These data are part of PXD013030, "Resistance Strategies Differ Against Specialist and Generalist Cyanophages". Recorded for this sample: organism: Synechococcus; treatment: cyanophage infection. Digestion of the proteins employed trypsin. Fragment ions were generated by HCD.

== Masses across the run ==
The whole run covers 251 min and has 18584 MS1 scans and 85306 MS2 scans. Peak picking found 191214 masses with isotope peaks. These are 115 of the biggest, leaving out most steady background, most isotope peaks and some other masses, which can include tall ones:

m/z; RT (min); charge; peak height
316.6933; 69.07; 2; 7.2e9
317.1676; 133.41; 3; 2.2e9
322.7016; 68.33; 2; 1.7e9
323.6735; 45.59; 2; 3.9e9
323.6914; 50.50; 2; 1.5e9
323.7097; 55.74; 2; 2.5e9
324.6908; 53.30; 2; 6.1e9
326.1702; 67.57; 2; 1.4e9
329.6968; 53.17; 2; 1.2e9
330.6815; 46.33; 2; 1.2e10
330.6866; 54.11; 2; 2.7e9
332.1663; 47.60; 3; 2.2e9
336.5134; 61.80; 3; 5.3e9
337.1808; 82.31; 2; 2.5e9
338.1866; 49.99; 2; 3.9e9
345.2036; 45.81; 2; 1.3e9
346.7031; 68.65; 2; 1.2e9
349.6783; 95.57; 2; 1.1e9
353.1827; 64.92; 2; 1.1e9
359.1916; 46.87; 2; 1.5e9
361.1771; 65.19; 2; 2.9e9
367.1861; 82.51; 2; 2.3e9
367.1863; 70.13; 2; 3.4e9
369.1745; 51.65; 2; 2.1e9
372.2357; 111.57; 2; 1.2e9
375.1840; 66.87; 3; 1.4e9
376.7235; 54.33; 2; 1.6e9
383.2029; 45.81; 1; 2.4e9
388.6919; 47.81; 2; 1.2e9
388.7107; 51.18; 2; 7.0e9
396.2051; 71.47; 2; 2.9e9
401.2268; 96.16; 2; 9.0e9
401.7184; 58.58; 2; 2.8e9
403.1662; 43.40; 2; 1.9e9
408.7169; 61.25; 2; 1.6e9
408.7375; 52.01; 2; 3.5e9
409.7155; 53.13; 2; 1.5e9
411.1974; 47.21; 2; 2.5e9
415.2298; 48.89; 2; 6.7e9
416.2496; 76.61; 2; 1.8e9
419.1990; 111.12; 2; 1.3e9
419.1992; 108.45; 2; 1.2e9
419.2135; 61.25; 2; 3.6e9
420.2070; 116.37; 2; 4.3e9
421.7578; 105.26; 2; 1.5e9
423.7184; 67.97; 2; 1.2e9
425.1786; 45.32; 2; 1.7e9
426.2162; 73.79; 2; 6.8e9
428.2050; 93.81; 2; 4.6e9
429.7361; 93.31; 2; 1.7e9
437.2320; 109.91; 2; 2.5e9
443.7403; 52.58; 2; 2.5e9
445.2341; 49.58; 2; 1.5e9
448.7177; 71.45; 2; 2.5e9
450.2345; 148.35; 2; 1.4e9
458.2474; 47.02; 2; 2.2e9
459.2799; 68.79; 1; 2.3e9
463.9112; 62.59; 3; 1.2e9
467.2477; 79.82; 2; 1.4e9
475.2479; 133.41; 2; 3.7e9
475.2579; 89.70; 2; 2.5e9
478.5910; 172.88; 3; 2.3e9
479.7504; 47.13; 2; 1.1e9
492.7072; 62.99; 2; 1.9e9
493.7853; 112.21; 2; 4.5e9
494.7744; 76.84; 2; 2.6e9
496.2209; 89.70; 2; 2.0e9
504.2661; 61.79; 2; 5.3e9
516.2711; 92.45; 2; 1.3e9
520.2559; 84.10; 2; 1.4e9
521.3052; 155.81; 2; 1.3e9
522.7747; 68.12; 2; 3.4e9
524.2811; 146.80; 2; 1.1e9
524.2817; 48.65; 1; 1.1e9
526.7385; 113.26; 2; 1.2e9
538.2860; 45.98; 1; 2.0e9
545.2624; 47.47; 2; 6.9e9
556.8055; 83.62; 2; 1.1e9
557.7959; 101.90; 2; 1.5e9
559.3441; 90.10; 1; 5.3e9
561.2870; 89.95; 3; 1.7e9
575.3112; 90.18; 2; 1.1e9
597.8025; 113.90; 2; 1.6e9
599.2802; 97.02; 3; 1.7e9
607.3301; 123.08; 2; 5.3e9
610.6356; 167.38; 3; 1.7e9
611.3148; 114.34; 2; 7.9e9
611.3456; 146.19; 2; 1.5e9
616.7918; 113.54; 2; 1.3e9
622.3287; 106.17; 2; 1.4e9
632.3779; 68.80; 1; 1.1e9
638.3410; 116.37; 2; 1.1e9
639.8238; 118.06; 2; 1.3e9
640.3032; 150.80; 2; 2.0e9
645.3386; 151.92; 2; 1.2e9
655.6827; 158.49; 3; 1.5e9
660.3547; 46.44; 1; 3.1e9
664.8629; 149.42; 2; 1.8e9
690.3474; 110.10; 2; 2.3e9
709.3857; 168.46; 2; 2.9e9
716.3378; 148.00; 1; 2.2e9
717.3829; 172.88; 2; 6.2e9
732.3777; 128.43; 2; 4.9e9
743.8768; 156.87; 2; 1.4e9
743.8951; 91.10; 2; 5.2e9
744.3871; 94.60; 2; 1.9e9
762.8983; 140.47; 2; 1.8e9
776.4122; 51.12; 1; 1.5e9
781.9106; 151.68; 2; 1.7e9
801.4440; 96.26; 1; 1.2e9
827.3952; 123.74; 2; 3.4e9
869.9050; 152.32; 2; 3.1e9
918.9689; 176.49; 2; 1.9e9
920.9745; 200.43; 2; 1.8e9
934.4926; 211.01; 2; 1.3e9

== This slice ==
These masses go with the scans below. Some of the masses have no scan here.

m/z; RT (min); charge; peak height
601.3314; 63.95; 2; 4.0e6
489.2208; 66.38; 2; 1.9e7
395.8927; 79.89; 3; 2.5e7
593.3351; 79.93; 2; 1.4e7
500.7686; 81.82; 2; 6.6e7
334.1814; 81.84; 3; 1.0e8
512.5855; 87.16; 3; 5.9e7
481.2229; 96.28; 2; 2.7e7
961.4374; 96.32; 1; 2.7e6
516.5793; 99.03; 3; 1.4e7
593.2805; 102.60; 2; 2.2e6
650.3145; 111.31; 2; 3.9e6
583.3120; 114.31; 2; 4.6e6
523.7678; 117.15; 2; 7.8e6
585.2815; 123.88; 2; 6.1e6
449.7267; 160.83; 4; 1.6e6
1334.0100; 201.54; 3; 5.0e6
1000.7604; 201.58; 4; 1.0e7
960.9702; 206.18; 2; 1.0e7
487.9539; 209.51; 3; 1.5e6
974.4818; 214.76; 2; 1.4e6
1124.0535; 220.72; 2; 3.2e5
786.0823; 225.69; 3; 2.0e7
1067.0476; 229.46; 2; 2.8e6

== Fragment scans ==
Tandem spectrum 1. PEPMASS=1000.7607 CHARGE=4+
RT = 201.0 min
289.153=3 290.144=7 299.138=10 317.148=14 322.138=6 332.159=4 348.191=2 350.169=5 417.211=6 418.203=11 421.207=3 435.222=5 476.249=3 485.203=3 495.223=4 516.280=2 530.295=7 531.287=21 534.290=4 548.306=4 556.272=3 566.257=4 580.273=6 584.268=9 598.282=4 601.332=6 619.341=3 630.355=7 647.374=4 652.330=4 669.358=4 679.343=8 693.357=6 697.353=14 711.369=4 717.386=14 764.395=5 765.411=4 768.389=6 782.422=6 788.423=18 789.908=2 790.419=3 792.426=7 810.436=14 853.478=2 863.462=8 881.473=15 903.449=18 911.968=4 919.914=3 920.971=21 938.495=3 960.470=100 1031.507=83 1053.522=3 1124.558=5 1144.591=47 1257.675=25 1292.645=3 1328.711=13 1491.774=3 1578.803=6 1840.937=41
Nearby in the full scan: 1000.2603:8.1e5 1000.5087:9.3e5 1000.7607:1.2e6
Peptide call: YVSYALLAGDASVLQDRC[Carbamidomethyl]LN[Deamidated]GLRETYAALGVPTGSAAR
Conf.: tentative, 45%
Runners-up: YVSYALLAGDASVLQDRC[Carbamidomethyl]LNGLRETYAALGVPTGSAAR isolated at M+1 - speculative, 10%; none of these - tentative, 45%
The extra dalton could be deamidation or an isotope peak.
Matched peaks for the leading candidate: b(3)-H2O (332.159), b(3) (350.169), b(4)-H2O (495.223), a(5) (556.272), b(5)-H2O (566.257), b(5) (584.268), a(6) (669.358), b(6)-H2O (679.343), b(6) (697.353), b(7)-H2O (792.426), b(7) (810.436), a(8) (853.478), b(8)-H2O (863.462), b(8) (881.473), b(17)-NH3++ (903.449), b(17)++ (911.968), b(9) (938.495), b(10) (1053.522), b(11) (1124.558), b(13)-H2O (1292.645)

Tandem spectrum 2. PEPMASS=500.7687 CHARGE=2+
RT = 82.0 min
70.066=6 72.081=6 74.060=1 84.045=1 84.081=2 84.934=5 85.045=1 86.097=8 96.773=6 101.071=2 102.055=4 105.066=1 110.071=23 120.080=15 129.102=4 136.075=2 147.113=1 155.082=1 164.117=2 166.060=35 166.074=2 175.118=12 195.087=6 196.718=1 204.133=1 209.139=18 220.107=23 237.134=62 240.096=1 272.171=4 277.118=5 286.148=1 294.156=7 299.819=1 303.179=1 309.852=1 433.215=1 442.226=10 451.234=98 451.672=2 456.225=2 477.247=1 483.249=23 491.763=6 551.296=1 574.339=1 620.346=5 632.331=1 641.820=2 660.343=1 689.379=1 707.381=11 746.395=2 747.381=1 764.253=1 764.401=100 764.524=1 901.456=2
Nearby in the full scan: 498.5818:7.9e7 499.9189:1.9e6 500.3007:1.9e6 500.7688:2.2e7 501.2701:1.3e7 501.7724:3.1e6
Peptide call: VHGSGLFQR
Conf.: firm, 99%
Matched peaks: V immonium (72.081), Q-NH3 immonium (84.045), L/I immonium (86.097), Q immonium (101.071), H immonium (110.071), F immonium (120.080), y(1) (175.118), internal-HG (195.087), a(2) (209.139), b(2) (237.134), y(2)-NH3 (286.148), b(3) (294.156), y(2) (303.179), y(3)-NH3 (433.215), y(8)-H2O++ (442.226), y(8)++ (451.234), parent-H2O++ (491.763), b(6) (551.296), y(5) (620.346), y(6)-H2O (689.379), y(6) (707.381), y(7)-H2O (746.395), y(7)-NH3 (747.381), y(7) (764.401), y(8) (901.456)

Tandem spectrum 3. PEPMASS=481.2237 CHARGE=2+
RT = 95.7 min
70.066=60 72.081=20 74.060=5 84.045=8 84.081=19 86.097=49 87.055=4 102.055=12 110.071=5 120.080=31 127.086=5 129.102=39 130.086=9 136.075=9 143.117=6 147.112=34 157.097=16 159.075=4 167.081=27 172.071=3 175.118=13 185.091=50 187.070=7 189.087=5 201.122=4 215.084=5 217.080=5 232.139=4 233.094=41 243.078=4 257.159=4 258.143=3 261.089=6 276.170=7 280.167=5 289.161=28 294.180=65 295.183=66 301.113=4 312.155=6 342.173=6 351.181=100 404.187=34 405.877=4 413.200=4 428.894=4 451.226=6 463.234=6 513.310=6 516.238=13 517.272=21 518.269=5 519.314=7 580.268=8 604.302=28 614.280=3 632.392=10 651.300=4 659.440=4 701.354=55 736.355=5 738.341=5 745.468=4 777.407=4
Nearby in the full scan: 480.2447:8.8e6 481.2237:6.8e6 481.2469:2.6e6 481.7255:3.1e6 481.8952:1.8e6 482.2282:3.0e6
Peptide call: EMPSLN[Deamidated]GGR
Conf.: firm, 99%
Matched peaks: P immonium (70.066), E-H2O immonium (84.045), L/I immonium (86.097), a(1) (102.055), internal-PS-CO (157.097), internal-PS-H2O (167.081), y(1) (175.118), internal-PS (185.091), internal-SL (201.122), y(2) (232.139), a(2) (233.094), b(2)-H2O (243.078), b(2) (261.089), y(3) (289.161), y(7)-H2O++ (342.173), y(7)++ (351.181), y(4) (404.187), internal-PSLN[Deamidated] (413.200), y(5) (517.272), y(6) (604.302), y(7) (701.354)

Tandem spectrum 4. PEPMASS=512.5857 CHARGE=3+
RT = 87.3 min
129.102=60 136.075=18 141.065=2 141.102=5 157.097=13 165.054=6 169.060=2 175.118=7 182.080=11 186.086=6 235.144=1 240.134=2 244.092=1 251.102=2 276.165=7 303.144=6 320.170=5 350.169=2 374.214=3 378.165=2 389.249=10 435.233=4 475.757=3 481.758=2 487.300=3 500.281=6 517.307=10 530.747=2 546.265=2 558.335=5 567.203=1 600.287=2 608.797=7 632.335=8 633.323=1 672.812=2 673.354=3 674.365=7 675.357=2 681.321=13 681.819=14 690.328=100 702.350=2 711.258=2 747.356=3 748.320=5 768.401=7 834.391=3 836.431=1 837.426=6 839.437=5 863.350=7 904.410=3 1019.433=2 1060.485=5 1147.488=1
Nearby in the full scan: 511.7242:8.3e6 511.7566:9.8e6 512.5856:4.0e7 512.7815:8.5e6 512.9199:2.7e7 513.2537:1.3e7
Peptide call: GLYKPS[Formyl]DDDQLTR
Conf.: tentative, 50%
Runners-up: [Formyl]-GLYKPSDDDQLTR - speculative, 25%; GLYK[Formyl]PSDDDQLTR - speculative, 5%; none of these - speculative, 20%
These differ only in where the modification sits.
Matched peaks for the leading candidate: Y immonium (136.075), y(1) (175.118), y(2) (276.165), y(3) (389.249), y(4)-NH3 (500.281), y(4) (517.307), y(5) (632.335), b(12)++ (681.321), b(12)++ isotope (681.819), y(6) (747.356), b(8) (904.410), b(9) (1019.433), b(10) (1147.488)

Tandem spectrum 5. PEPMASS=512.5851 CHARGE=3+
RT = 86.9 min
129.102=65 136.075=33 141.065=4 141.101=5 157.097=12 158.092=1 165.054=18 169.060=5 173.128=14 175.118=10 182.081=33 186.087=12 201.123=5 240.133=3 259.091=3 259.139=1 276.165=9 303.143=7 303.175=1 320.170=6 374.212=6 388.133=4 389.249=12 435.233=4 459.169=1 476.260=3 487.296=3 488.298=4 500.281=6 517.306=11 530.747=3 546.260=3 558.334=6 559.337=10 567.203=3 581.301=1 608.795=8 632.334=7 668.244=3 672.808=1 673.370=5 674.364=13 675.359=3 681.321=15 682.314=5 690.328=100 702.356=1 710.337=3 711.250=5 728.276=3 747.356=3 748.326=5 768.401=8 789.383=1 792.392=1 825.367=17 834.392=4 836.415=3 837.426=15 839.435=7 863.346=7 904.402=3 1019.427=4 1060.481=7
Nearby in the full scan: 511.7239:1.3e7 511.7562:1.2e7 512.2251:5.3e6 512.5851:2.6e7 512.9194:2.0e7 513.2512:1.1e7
Peptide call: GLYKPS[Formyl]DDDQLTR
Conf.: speculative, 20%
Runners-up: [Formyl]-GLYKPSDDDQLTR - speculative, 10%; none of these - fair, 70%
These differ only in where the modification sits.
Matched peaks for the leading candidate: Y immonium (136.075), y(1)-NH3 (158.092), y(1) (175.118), y(2)-NH3 (259.139), y(2) (276.165), y(3) (389.249), y(4)-NH3 (500.281), y(4) (517.306), y(5) (632.334), y(6) (747.356), b(7) (789.383), b(8) (904.402), b(9) (1019.427)

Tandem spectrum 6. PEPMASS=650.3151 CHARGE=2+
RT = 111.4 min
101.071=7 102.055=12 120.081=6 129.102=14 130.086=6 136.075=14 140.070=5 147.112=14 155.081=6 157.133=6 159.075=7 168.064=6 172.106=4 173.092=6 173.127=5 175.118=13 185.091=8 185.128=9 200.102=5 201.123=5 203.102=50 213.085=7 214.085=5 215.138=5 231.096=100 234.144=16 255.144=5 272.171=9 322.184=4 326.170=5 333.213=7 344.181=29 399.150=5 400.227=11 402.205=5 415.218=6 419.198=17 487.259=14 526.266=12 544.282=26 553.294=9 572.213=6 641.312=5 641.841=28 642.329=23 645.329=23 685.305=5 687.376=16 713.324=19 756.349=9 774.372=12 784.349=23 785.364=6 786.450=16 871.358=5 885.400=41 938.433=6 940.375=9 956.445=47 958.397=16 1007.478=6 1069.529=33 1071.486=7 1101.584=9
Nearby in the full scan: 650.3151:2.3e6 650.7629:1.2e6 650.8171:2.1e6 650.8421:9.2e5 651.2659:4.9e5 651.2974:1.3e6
Peptide call: TELATQCGYVSK
Conf.: firm, 99%
Matched peaks: Q immonium (101.071), E immonium (102.055), y(1)-H2O (129.102), y(1)-NH3 (130.086), Y immonium (136.075), y(1) (147.112), internal-AT-H2O (155.081), internal-LA-CO (157.133), internal-AT (173.092), internal-LA (185.128), a(2) (203.102), b(2)-H2O (213.085), b(2) (231.096), y(2) (234.144), b(3)-H2O (326.170), y(3) (333.213), b(3) (344.181), b(4) (415.218), y(10)-H2O++ (526.266), y(5) (553.294), parent-H2O++ (641.312), y(9)-H2O (938.433), y(9) (956.445), y(10) (1069.529)

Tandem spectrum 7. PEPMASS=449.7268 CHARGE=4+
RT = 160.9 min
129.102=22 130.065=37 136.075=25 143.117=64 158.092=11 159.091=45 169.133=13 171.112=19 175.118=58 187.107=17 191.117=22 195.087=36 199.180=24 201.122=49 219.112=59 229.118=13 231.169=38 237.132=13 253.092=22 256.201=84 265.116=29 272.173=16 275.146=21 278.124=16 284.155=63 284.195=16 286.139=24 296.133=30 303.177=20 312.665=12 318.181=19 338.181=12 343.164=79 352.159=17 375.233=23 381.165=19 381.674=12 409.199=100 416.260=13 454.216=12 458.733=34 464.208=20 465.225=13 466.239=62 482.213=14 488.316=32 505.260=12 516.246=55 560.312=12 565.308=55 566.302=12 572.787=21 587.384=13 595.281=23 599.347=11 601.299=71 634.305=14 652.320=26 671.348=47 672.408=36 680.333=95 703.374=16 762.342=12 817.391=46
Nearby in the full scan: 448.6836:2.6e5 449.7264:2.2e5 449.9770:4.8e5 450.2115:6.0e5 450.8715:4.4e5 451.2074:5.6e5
Peptide call: TGHWLGLDVHDVGAYR
Conf.: firm, 99%
Matched peaks: Y immonium (136.075), internal-LG-CO (143.117), y(1)-NH3 (158.092), W immonium (159.091), internal-LG (171.112), y(1) (175.118), internal-GH (195.087), internal-LD-CO (201.122), internal-LD (229.118), internal-VH (237.132), internal-HD (253.092), b(3)-H2O (278.124), internal-LGL (284.195), internal-GLD (286.139), b(3) (296.133), y(2) (338.181), internal-DVH (352.159), internal-GHW (381.165), y(7)++ (409.199), a(4) (454.216), y(8)++ (458.733), y(4) (466.239), b(4) (482.213), y(9)++ (516.246), y(5) (565.308), y(10)++ (572.787), y(11)++ (601.299), b(6)-H2O (634.305), b(6) (652.320), y(6) (680.333), y(7) (817.391)

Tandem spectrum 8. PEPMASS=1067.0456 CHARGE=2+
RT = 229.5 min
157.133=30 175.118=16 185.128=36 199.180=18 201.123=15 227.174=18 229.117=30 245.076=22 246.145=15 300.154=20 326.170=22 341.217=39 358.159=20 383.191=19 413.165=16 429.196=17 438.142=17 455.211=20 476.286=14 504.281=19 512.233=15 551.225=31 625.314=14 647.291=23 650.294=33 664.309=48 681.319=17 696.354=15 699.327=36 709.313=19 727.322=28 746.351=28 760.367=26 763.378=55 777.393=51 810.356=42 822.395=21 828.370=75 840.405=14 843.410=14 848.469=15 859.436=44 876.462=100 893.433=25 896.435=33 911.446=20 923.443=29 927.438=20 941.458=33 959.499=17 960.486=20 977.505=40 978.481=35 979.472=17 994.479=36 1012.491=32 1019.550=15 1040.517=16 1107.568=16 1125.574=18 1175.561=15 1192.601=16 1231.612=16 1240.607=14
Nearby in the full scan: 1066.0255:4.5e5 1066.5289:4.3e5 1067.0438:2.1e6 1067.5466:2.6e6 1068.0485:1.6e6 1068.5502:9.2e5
Peptide call: LINYC[Carbamidomethyl]LVTGGTGPLDELAIN
Conf.: good, 90%
Matched peaks: a(2) (199.180), b(2) (227.174), y(2)-NH3 (229.117), y(2) (246.145), y(3)-NH3 (300.154), internal-PLD (326.170), b(3) (341.217), internal-LDE (358.159), internal-GPLD (383.191), internal-DELA (429.196), internal-NYC[Carbamidomethyl] (438.142), internal-PLDE (455.211), a(4) (476.286), b(4) (504.281), internal-INYC[Carbamidomethyl] (551.225), b(5) (664.309), b(6)-NH3 (760.367), b(6) (777.393), a(7) (848.469), b(7)-NH3 (859.436), b(7) (876.462), b(8)-H2O (959.499), b(8)-NH3 (960.486), b(8) (977.505), b(11)-NH3 (1175.561), b(11) (1192.601), b(12)-H2O (1231.612), y(13)-NH3 (1240.607)

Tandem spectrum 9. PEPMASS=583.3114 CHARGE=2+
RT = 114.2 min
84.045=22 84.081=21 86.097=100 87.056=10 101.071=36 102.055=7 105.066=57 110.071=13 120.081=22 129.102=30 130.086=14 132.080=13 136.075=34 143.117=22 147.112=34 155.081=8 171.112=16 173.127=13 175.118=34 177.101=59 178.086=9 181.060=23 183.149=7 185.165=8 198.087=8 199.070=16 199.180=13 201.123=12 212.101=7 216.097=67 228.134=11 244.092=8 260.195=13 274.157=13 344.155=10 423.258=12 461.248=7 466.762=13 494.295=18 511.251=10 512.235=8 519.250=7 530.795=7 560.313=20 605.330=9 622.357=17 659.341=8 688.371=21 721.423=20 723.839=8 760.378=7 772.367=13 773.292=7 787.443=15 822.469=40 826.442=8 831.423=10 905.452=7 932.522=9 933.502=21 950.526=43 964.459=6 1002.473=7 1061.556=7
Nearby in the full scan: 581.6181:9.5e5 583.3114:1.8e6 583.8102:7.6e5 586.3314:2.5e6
Peptide call: SQQTVQAYLK
Conf.: firm, 99%
Matched peaks: Q-NH3 immonium (84.045), K-NH3 immonium (84.081), L/I immonium (86.097), Q immonium (101.071), y(1)-H2O (129.102), y(1)-NH3 (130.086), Y immonium (136.075), y(1) (147.112), internal-TV-CO (173.127), b(2)-H2O (198.087), b(2)-NH3 (199.070), internal-TV (201.123), b(2) (216.097), internal-VQ (228.134), y(2) (260.195), b(3) (344.155), y(3) (423.258), y(8)-H2O++ (466.762), y(4) (494.295), y(9)-H2O++ (530.795), y(5)-NH3 (605.330), y(5) (622.357), y(6) (721.423), y(7) (822.469), y(8)-H2O (932.522), y(8)-NH3 (933.502), y(8) (950.526), y(9)-NH3 (1061.556)

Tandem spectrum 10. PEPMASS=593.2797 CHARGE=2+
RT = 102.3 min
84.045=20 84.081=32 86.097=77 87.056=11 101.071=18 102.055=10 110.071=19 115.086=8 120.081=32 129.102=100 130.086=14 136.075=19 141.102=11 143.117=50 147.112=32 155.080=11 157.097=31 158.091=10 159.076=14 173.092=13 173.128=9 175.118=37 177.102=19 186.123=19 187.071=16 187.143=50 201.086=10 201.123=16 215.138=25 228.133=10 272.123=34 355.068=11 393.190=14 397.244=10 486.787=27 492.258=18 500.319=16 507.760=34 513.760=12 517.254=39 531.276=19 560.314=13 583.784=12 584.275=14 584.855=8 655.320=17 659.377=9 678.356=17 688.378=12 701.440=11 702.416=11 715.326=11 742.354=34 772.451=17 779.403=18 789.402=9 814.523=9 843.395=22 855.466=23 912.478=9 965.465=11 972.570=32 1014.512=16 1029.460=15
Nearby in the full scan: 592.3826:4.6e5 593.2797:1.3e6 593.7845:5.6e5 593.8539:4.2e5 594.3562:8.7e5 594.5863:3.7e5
Peptide call: GVDATSYVAM[Oxidation]R
Conf.: firm, 99%
Matched peaks: a(2) (129.102), Y immonium (136.075), b(2) (157.097), y(1)-NH3 (158.091), y(1) (175.118), b(3) (272.123), y(3) (393.190), y(4) (492.258), parent-H2O++ (584.275), y(5) (655.320), y(6)-CH4SO (678.356), y(6) (742.354), y(7)-CH4SO (779.403), y(7) (843.395), y(9)-CH4SO (965.465), y(9) (1029.460)

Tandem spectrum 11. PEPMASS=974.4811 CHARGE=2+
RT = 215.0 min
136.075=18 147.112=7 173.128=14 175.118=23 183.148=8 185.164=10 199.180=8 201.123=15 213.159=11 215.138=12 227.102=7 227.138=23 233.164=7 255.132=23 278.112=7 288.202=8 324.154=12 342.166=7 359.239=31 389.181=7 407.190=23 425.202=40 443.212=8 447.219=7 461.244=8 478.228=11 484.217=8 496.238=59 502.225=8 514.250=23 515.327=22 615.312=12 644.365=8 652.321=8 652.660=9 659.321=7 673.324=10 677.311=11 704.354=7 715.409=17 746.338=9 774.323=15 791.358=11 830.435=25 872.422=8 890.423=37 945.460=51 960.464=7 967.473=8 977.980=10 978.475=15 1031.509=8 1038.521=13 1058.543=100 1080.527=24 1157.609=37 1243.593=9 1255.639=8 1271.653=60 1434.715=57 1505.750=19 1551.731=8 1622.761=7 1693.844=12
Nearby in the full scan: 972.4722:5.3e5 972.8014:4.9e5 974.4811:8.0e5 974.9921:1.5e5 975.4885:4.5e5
Peptide call: [Formyl]-EIATAYNVLDDAEGVALR
Conf.: fair, 75%
Runners-up: none of these - speculative, 25%
Matched peaks: Y immonium (136.075), y(1) (175.118), internal-VL-CO (185.164), internal-VL (213.159), internal-YN (278.112), y(2) (288.202), b(3)-H2O (324.154), b(3) (342.166), y(3) (359.239), internal-ATAY (407.190), b(4)-H2O (425.202), b(4) (443.212), b(5)-H2O (496.238), b(5) (514.250), y(5) (515.327), y(6) (644.365), b(6) (677.311), y(7) (715.409), b(7)-NH3 (774.323), b(7) (791.358), y(8) (830.435), b(8) (890.423), y(9) (945.460), y(10) (1058.543), y(11) (1157.609), y(12) (1271.653), y(13) (1434.715), y(14) (1505.750)

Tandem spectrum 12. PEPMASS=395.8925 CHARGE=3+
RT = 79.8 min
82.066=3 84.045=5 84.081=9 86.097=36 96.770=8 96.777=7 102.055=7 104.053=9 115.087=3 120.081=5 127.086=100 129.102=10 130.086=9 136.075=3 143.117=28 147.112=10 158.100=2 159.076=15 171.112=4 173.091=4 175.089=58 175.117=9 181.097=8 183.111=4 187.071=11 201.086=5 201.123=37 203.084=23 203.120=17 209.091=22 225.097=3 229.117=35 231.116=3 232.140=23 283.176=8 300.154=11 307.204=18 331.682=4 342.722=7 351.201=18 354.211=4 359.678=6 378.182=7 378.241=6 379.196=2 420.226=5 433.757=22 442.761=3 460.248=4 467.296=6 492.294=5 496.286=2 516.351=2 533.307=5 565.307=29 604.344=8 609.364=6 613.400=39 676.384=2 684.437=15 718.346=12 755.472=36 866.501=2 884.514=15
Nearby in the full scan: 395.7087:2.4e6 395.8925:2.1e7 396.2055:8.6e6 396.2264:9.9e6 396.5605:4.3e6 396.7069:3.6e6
Peptide call: AMVEAAPK[Carbamidomethyl]AIK
Conf.: fair, 70%
Runners-up: none of these - speculative, 30%
Matched peaks: E-H2O immonium (84.045), K-NH3 immonium (84.081), L/I immonium (86.097), E immonium (102.055), M immonium (104.053), y(1)-H2O (129.102), y(1)-NH3 (130.086), y(1) (147.112), a(2) (175.089), b(2) (203.084), internal-VEA (300.154), y(5)++ (307.204), y(6)++ (342.722), internal-APK[Carbamidomethyl] (354.211), y(7)++ (378.241), y(8)-H2O++ (433.757), y(8)++ (442.761), internal-PK[Carbamidomethyl]AI (467.296), y(9)++ (492.294), y(4) (516.351), y(5) (613.400), y(6) (684.437), y(7) (755.472), y(8)-H2O (866.501), y(8) (884.514)

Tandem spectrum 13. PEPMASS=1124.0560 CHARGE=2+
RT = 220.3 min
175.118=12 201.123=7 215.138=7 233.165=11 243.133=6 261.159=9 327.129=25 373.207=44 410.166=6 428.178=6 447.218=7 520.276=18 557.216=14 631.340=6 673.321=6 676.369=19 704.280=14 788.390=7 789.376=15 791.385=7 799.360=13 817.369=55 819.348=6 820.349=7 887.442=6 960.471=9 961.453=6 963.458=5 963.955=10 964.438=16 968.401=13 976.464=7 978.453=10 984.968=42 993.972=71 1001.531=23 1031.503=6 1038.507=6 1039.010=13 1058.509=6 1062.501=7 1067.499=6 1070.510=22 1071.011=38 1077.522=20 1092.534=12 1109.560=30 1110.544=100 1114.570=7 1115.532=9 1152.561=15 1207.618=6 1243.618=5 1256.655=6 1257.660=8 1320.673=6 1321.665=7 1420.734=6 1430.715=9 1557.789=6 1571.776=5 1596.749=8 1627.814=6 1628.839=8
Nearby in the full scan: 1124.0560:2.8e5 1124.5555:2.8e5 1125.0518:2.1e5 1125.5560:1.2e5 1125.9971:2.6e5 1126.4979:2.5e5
Peptide call: SQM[Oxidation]AAIAAELADAVVVTSDNPR isolated at M+2
Conf.: speculative, 30%
Runners-up: LAADM[Oxidation]RSQLSLNHSSERSAR isolated at M+2 - speculative, 20%; SQ[Deamidated]M[Oxidation]AAIAAELADAVVVTSDNPR isolated at M+1 - speculative, 5%; none of these - tentative, 45%
Matched peaks for the leading candidate: y(1) (175.118), y(7) (788.390), y(8) (887.442), y(21)-H2O++ (1070.510), y(21)-NH3++ (1071.011), y(12) (1243.618), y(16) (1627.814)

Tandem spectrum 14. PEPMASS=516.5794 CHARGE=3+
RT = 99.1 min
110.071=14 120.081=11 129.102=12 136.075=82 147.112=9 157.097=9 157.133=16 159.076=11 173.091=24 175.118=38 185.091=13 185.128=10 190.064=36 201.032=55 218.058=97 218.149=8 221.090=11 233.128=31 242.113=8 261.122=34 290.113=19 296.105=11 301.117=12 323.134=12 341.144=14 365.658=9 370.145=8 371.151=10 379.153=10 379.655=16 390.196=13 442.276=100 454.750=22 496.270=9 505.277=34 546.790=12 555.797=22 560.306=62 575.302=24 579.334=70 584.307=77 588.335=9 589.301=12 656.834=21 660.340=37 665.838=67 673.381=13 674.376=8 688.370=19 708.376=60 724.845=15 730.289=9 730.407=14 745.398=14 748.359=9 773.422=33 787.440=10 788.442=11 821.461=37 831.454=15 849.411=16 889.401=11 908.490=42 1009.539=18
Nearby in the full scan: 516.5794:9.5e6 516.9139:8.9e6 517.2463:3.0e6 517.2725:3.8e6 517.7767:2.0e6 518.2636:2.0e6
Peptide call: GC[Carbamidomethyl]YGTTSIEHPAVR
Conf.: firm, 99%
Matched peaks: H immonium (110.071), Y immonium (136.075), internal-GT (159.076), y(1) (175.118), a(2) (190.064), b(2) (218.058), internal-YG (221.090), y(4) (442.276), y(8)++ (454.750), y(9)-H2O++ (496.270), y(9)++ (505.277), y(10)-H2O++ (546.790), y(10)++ (555.797), y(11)-H2O++ (575.302), y(5) (579.334), y(11)++ (584.307), y(12)-H2O++ (656.834), y(12)++ (665.838), y(6) (708.376), y(7) (821.461), y(8) (908.490), y(9) (1009.539)

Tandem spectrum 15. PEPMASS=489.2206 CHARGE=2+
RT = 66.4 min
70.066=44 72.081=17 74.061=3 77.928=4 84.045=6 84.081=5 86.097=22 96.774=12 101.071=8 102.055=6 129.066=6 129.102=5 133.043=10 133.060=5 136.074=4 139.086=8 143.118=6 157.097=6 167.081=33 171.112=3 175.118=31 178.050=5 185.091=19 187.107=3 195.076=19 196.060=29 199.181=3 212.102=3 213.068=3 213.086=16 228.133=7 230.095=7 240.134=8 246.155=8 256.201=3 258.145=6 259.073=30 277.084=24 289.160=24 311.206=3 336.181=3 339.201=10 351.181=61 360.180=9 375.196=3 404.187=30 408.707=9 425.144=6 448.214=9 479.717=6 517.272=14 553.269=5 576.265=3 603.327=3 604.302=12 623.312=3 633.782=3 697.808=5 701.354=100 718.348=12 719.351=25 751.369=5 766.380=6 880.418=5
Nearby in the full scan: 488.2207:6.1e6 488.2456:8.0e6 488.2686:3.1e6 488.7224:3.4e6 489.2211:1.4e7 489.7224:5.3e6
Relative to scan 3, this peptide measures about 15.99 Da heavier. Shared peaks include that scan's y(1), y(3), y(4), y(5), y(6), y(7) and y(7)++. Shifted by that mass: scan 3's b(2) to 277.084.
Peptide call: EM[Oxidation]PSLN[Deamidated]GGR
Conf.: firm, 99%
Matched peaks: P immonium (70.066), E-H2O immonium (84.045), L/I immonium (86.097), a(1) (102.055), internal-PS-CO (157.097), internal-PS-H2O (167.081), y(1) (175.118), internal-PS (185.091), b(2)-CH4SO (213.086), b(2)-H2O (259.073), b(2) (277.084), y(3) (289.160), y(7)++ (351.181), y(4) (404.187), y(5) (517.272), y(6) (604.302), y(7) (701.354)

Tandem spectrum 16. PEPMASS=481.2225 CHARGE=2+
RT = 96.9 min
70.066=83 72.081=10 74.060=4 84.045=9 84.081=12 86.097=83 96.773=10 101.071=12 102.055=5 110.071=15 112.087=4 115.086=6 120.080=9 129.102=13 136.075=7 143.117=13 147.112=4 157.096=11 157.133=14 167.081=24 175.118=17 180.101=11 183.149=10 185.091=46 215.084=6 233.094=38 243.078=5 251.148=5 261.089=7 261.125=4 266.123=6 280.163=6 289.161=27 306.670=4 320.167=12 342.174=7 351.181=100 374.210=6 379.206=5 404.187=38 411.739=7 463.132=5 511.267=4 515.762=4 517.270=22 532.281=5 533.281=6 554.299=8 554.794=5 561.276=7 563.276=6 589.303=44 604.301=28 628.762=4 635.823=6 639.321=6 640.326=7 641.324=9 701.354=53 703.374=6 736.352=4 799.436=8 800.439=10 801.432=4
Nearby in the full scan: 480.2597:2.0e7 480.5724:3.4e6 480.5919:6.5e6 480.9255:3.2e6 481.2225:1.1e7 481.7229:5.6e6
The same precursor as scan 3. Recurring here: that scan's b(2), y(1), y(3), y(4), y(5), y(6), y(7) and y(7)++.
Peptide call: EMPSLN[Deamidated]GGR
Conf.: firm, 99%
Matched peaks: P immonium (70.066), E-H2O immonium (84.045), L/I immonium (86.097), a(1) (102.055), R-NH3 immonium (112.087), internal-PS-CO (157.096), internal-PS-H2O (167.081), y(1) (175.118), internal-PS (185.091), a(2) (233.094), b(2)-H2O (243.078), b(2) (261.089), y(3) (289.161), y(7)-H2O++ (342.174), y(7)++ (351.181), y(4) (404.187), y(5) (517.270), y(6) (604.301), y(7) (701.354)

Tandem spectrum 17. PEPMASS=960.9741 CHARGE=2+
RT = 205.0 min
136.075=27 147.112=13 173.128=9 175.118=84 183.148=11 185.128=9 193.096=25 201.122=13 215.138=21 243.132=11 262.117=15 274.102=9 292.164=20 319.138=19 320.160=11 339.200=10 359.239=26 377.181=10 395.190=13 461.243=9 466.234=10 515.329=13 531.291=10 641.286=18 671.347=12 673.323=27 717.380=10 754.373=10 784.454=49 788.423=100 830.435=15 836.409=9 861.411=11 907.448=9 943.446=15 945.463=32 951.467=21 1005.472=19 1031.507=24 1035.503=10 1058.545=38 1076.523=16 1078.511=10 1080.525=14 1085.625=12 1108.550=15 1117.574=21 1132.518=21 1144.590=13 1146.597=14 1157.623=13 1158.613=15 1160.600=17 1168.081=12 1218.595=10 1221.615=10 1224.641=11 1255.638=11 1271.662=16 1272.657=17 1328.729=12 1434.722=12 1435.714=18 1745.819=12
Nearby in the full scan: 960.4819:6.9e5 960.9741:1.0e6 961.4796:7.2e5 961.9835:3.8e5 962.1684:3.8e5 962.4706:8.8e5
Peptide call: EIATAYN[Deamidated]VLDDAEGVALR
Conf.: tentative, 60%
Runners-up: EIATAYNVLDDAEGVALR isolated at M+1 - speculative, 15%; none of these - speculative, 25%
The extra dalton could be deamidation or an isotope peak.
Matched peaks for the leading candidate: Y immonium (136.075), y(1) (175.118), a(2) (215.138), b(2) (243.132), y(3) (359.239), y(5) (515.329), y(8) (830.435), y(9) (945.463), y(10) (1058.545), y(11) (1157.623), y(13) (1435.714)

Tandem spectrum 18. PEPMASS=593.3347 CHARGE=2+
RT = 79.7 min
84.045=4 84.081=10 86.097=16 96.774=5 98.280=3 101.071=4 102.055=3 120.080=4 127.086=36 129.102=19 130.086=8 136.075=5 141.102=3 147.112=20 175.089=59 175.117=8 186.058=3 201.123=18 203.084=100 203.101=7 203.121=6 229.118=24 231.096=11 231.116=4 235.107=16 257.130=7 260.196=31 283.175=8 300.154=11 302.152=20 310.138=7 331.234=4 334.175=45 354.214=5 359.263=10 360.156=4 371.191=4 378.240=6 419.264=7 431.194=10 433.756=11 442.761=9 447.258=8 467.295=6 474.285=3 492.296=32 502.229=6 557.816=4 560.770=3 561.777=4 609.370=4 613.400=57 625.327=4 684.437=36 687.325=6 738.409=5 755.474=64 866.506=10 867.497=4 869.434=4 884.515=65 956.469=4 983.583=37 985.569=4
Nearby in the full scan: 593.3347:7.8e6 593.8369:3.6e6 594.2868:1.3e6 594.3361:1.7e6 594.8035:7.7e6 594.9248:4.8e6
Peptide call: AMVEAAPK[Carbamidomethyl]AIK
Conf.: fair, 75%
Runners-up: none of these - speculative, 25%
Matched peaks: E-H2O immonium (84.045), K-NH3 immonium (84.081), L/I immonium (86.097), E immonium (102.055), y(1)-H2O (129.102), y(1)-NH3 (130.086), y(1) (147.112), a(2) (175.089), internal-VE-CO (201.123), b(2) (203.084), internal-MV-CO (203.121), internal-VE (229.118), internal-MV (231.116), y(2) (260.196), internal-PK[Carbamidomethyl] (283.175), internal-VEA (300.154), b(3) (302.152), y(3) (331.234), internal-APK[Carbamidomethyl] (354.214), internal-MVE (360.156), internal-VEAA (371.191), y(7)++ (378.240), b(4) (431.194), y(8)-H2O++ (433.756), y(8)++ (442.761), internal-PK[Carbamidomethyl]AI (467.295), y(9)++ (492.296), b(5) (502.229), y(10)++ (557.816), y(5) (613.400), y(6) (684.437), y(7) (755.474), y(8)-H2O (866.506), y(8)-NH3 (867.497), y(8) (884.515), y(9) (983.583)

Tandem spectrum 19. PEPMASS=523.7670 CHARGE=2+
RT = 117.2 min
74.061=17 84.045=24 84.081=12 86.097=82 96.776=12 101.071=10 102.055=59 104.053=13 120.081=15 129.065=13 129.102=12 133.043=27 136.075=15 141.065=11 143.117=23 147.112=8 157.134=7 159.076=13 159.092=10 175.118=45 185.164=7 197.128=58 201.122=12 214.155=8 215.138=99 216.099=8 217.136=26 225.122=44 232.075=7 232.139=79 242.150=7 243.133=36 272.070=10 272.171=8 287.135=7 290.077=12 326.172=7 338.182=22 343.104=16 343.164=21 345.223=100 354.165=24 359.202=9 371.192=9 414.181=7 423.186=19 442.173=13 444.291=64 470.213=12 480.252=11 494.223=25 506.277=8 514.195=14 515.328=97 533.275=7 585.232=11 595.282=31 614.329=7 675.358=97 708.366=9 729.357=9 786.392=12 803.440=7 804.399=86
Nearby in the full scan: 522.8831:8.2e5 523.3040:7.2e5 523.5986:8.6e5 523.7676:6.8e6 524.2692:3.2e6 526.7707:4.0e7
Peptide call: ELEC[Carbamidomethyl]AVLGR
Conf.: firm, 99%
Matched peaks: E-H2O immonium (84.045), L/I immonium (86.097), a(1) (102.055), C(cam) immonium (133.043), y(1) (175.118), a(2) (215.138), b(2)-H2O (225.122), internal-C[Carbamidomethyl]A (232.075), y(2) (232.139), b(2) (243.133), internal-EC[Carbamidomethyl]-H2O (272.070), internal-EC[Carbamidomethyl] (290.077), y(6)++ (338.182), y(3) (345.223), b(3)-H2O (354.165), y(4) (444.291), b(4)-H2O (514.195), y(5) (515.328), b(5)-H2O (585.232), y(6) (675.358), y(7)-H2O (786.392), y(7) (804.399)

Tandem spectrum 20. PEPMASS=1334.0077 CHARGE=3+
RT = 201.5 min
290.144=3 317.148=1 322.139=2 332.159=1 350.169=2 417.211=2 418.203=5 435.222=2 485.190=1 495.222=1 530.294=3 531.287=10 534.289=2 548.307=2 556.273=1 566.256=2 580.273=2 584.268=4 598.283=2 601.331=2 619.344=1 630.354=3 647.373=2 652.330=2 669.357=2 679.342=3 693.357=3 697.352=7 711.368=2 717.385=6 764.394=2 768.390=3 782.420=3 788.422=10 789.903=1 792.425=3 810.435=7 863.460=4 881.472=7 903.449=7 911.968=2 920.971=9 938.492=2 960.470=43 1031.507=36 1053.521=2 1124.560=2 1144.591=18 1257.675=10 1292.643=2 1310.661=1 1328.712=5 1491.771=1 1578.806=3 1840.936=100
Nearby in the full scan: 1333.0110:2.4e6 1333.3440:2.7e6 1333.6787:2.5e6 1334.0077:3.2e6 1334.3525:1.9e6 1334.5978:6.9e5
Peptide call: YVSYALLAGDASVLQDRC[Carbamidomethyl]LN[Deamidated]GLRETYAALGVPTGSAAR
Conf.: fair, 80%
Runners-up: YVSYALLAGDASVLQDRC[Carbamidomethyl]LNGLRETYAALGVPTGSAAR isolated at M+1 - speculative, 5%; none of these - speculative, 15%
The extra dalton could be deamidation or an isotope peak.
Matched peaks for the leading candidate: b(3)-H2O (332.159), b(3) (350.169), b(4)-H2O (495.222), a(5) (556.273), b(5)-H2O (566.256), b(5) (584.268), a(6) (669.357), b(6)-H2O (679.342), b(6) (697.352), b(7)-H2O (792.425), b(7) (810.435), b(8)-H2O (863.460), b(8) (881.472), b(17)-NH3++ (903.449), b(17)++ (911.968), b(9) (938.492), b(10) (1053.521), b(11) (1124.560), b(13)-H2O (1292.643), b(13) (1310.661)

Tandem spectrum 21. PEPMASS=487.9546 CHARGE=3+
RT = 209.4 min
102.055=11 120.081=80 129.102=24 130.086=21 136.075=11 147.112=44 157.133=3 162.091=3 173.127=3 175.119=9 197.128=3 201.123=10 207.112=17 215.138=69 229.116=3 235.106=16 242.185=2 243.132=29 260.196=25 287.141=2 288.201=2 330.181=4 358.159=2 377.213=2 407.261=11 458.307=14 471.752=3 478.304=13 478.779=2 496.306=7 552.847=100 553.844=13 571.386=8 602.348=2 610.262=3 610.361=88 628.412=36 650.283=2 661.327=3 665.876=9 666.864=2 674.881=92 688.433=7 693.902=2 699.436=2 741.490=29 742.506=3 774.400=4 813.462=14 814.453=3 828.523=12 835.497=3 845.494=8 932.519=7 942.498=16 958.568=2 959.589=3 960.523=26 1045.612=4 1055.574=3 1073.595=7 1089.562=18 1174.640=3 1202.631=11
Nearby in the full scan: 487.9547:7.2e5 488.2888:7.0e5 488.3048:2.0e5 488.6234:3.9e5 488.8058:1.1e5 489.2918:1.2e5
Peptide call: LEDIRFPIAFIK
Conf.: firm, 99%
Matched peaks: E immonium (102.055), F immonium (120.081), y(1)-H2O (129.102), y(1)-NH3 (130.086), y(1) (147.112), internal-DI-CO (201.123), a(2) (215.138), internal-DI (229.116), y(2)-H2O (242.185), b(2) (243.132), y(2) (260.196), b(3) (358.159), y(3) (407.261), y(4) (478.304), y(8)++ (496.306), y(9)++ (552.847), y(10)++ (610.361), y(11)-H2O++ (665.876), y(11)++ (674.881), y(6) (688.433), b(6) (774.400), y(7) (835.497), b(9) (1055.574)

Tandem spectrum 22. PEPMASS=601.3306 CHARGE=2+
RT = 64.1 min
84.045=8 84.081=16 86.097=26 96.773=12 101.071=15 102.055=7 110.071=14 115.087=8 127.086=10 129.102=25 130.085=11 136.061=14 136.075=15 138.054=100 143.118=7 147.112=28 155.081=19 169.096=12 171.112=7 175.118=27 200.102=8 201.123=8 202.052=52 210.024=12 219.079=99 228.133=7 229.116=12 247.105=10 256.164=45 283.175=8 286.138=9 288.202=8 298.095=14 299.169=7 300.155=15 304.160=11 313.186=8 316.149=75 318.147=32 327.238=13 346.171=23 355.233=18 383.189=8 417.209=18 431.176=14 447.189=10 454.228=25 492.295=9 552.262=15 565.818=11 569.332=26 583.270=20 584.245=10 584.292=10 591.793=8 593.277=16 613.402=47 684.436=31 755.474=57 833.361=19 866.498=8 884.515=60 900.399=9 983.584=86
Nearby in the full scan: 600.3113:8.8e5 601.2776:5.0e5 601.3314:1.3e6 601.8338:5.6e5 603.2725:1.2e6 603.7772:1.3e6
Peptide call: AM[Oxidation]VEAAPK[Carbamidomethyl]AIK
Conf.: fair, 70%
Runners-up: none of these - speculative, 30%
Matched peaks: E-H2O immonium (84.045), K-NH3 immonium (84.081), L/I immonium (86.097), E immonium (102.055), y(1)-H2O (129.102), y(1)-NH3 (130.085), y(1) (147.112), b(2)-CH4SO (155.081), b(2) (219.079), internal-VEA (300.155), b(3) (318.147), b(4)-CH4SO (383.189), b(4) (447.189), b(5)-CH4SO (454.228), y(9)++ (492.295), y(10)++ (565.818), parent-CH4SO++ (569.332), y(5) (613.402), y(6) (684.436), y(7) (755.474), y(8)-H2O (866.498), y(8) (884.515), y(9) (983.584)

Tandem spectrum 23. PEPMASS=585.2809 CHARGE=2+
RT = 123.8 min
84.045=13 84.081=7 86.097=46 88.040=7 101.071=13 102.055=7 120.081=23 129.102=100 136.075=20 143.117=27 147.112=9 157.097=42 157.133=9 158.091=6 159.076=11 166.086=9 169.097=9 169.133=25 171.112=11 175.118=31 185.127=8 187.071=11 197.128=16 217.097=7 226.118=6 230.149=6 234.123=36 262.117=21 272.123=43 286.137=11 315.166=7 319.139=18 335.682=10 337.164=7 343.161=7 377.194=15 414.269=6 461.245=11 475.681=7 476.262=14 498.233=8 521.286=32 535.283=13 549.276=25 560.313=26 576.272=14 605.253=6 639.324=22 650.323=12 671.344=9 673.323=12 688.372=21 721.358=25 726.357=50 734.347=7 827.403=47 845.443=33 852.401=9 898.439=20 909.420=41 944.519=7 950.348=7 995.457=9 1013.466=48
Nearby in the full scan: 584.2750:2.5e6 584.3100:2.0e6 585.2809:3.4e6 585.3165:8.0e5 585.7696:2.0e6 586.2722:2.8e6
Against scan 10, this peptide measures about 16.00 Da lighter. Shared peaks include scan 10's b(2), b(3) and y(1). Moved by the same mass: that scan's y(3) to 377.194, y(4) to 476.262, y(5) to 639.324, y(6) to 726.357, y(7) to 827.403.
Peptide call: GVDATSYVAMR
Conf.: firm, 99%
Matched peaks: D immonium (88.040), a(2) (129.102), Y immonium (136.075), internal-VA-CO (143.117), b(2) (157.097), y(1)-NH3 (158.091), internal-DA-CO (159.076), internal-VA (171.112), y(1) (175.118), internal-DA (187.071), b(3) (272.123), internal-VDA (286.137), a(4) (315.166), b(4) (343.161), y(3) (377.194), y(4) (476.262), y(9)-H2O++ (498.233), parent-H2O++ (576.272), y(5) (639.324), y(6) (726.357), y(7) (827.403), y(8) (898.439), y(9) (1013.466)

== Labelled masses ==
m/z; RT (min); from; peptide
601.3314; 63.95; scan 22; AM[Oxidation]VEAAPK[Carbamidomethyl]AIK (uncertain)
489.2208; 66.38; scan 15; EM[Oxidation]PSLN[Deamidated]GGR
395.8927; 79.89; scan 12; AMVEAAPK[Carbamidomethyl]AIK (uncertain)
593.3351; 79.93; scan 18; AMVEAAPK[Carbamidomethyl]AIK (uncertain)
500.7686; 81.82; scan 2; VHGSGLFQR
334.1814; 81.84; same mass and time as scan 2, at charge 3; VHGSGLFQR
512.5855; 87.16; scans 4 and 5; GLYKPS[Formyl]DDDQLTR (site uncertain)
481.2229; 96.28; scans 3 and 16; EMPSLN[Deamidated]GGR
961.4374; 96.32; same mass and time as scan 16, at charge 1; EMPSLN[Deamidated]GGR
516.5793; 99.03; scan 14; GC[Carbamidomethyl]YGTTSIEHPAVR
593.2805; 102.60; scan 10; GVDATSYVAM[Oxidation]R
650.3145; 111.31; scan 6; TELATQCGYVSK
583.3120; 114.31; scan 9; SQQTVQAYLK
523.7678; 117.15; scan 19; ELEC[Carbamidomethyl]AVLGR
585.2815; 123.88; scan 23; GVDATSYVAMR
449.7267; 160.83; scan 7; TGHWLGLDVHDVGAYR
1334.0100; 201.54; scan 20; YVSYALLAGDASVLQDRC[Carbamidomethyl]LN[Deamidated]GLRETYAALGVPTGSAAR (uncertain)
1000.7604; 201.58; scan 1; YVSYALLAGDASVLQDRC[Carbamidomethyl]LN[Deamidated]GLRETYAALGVPTGSAAR (only a guess)
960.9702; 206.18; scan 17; EIATAYN[Deamidated]VLDDAEGVALR (uncertain)
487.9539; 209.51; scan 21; LEDIRFPIAFIK
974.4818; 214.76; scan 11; [Formyl]-EIATAYNVLDDAEGVALR (uncertain)
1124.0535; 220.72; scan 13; SQM[Oxidation]AAIAAELADAVVVTSDNPR isolated at M+2 (only a guess)
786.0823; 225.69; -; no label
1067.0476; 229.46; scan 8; LINYC[Carbamidomethyl]LVTGGTGPLDELAIN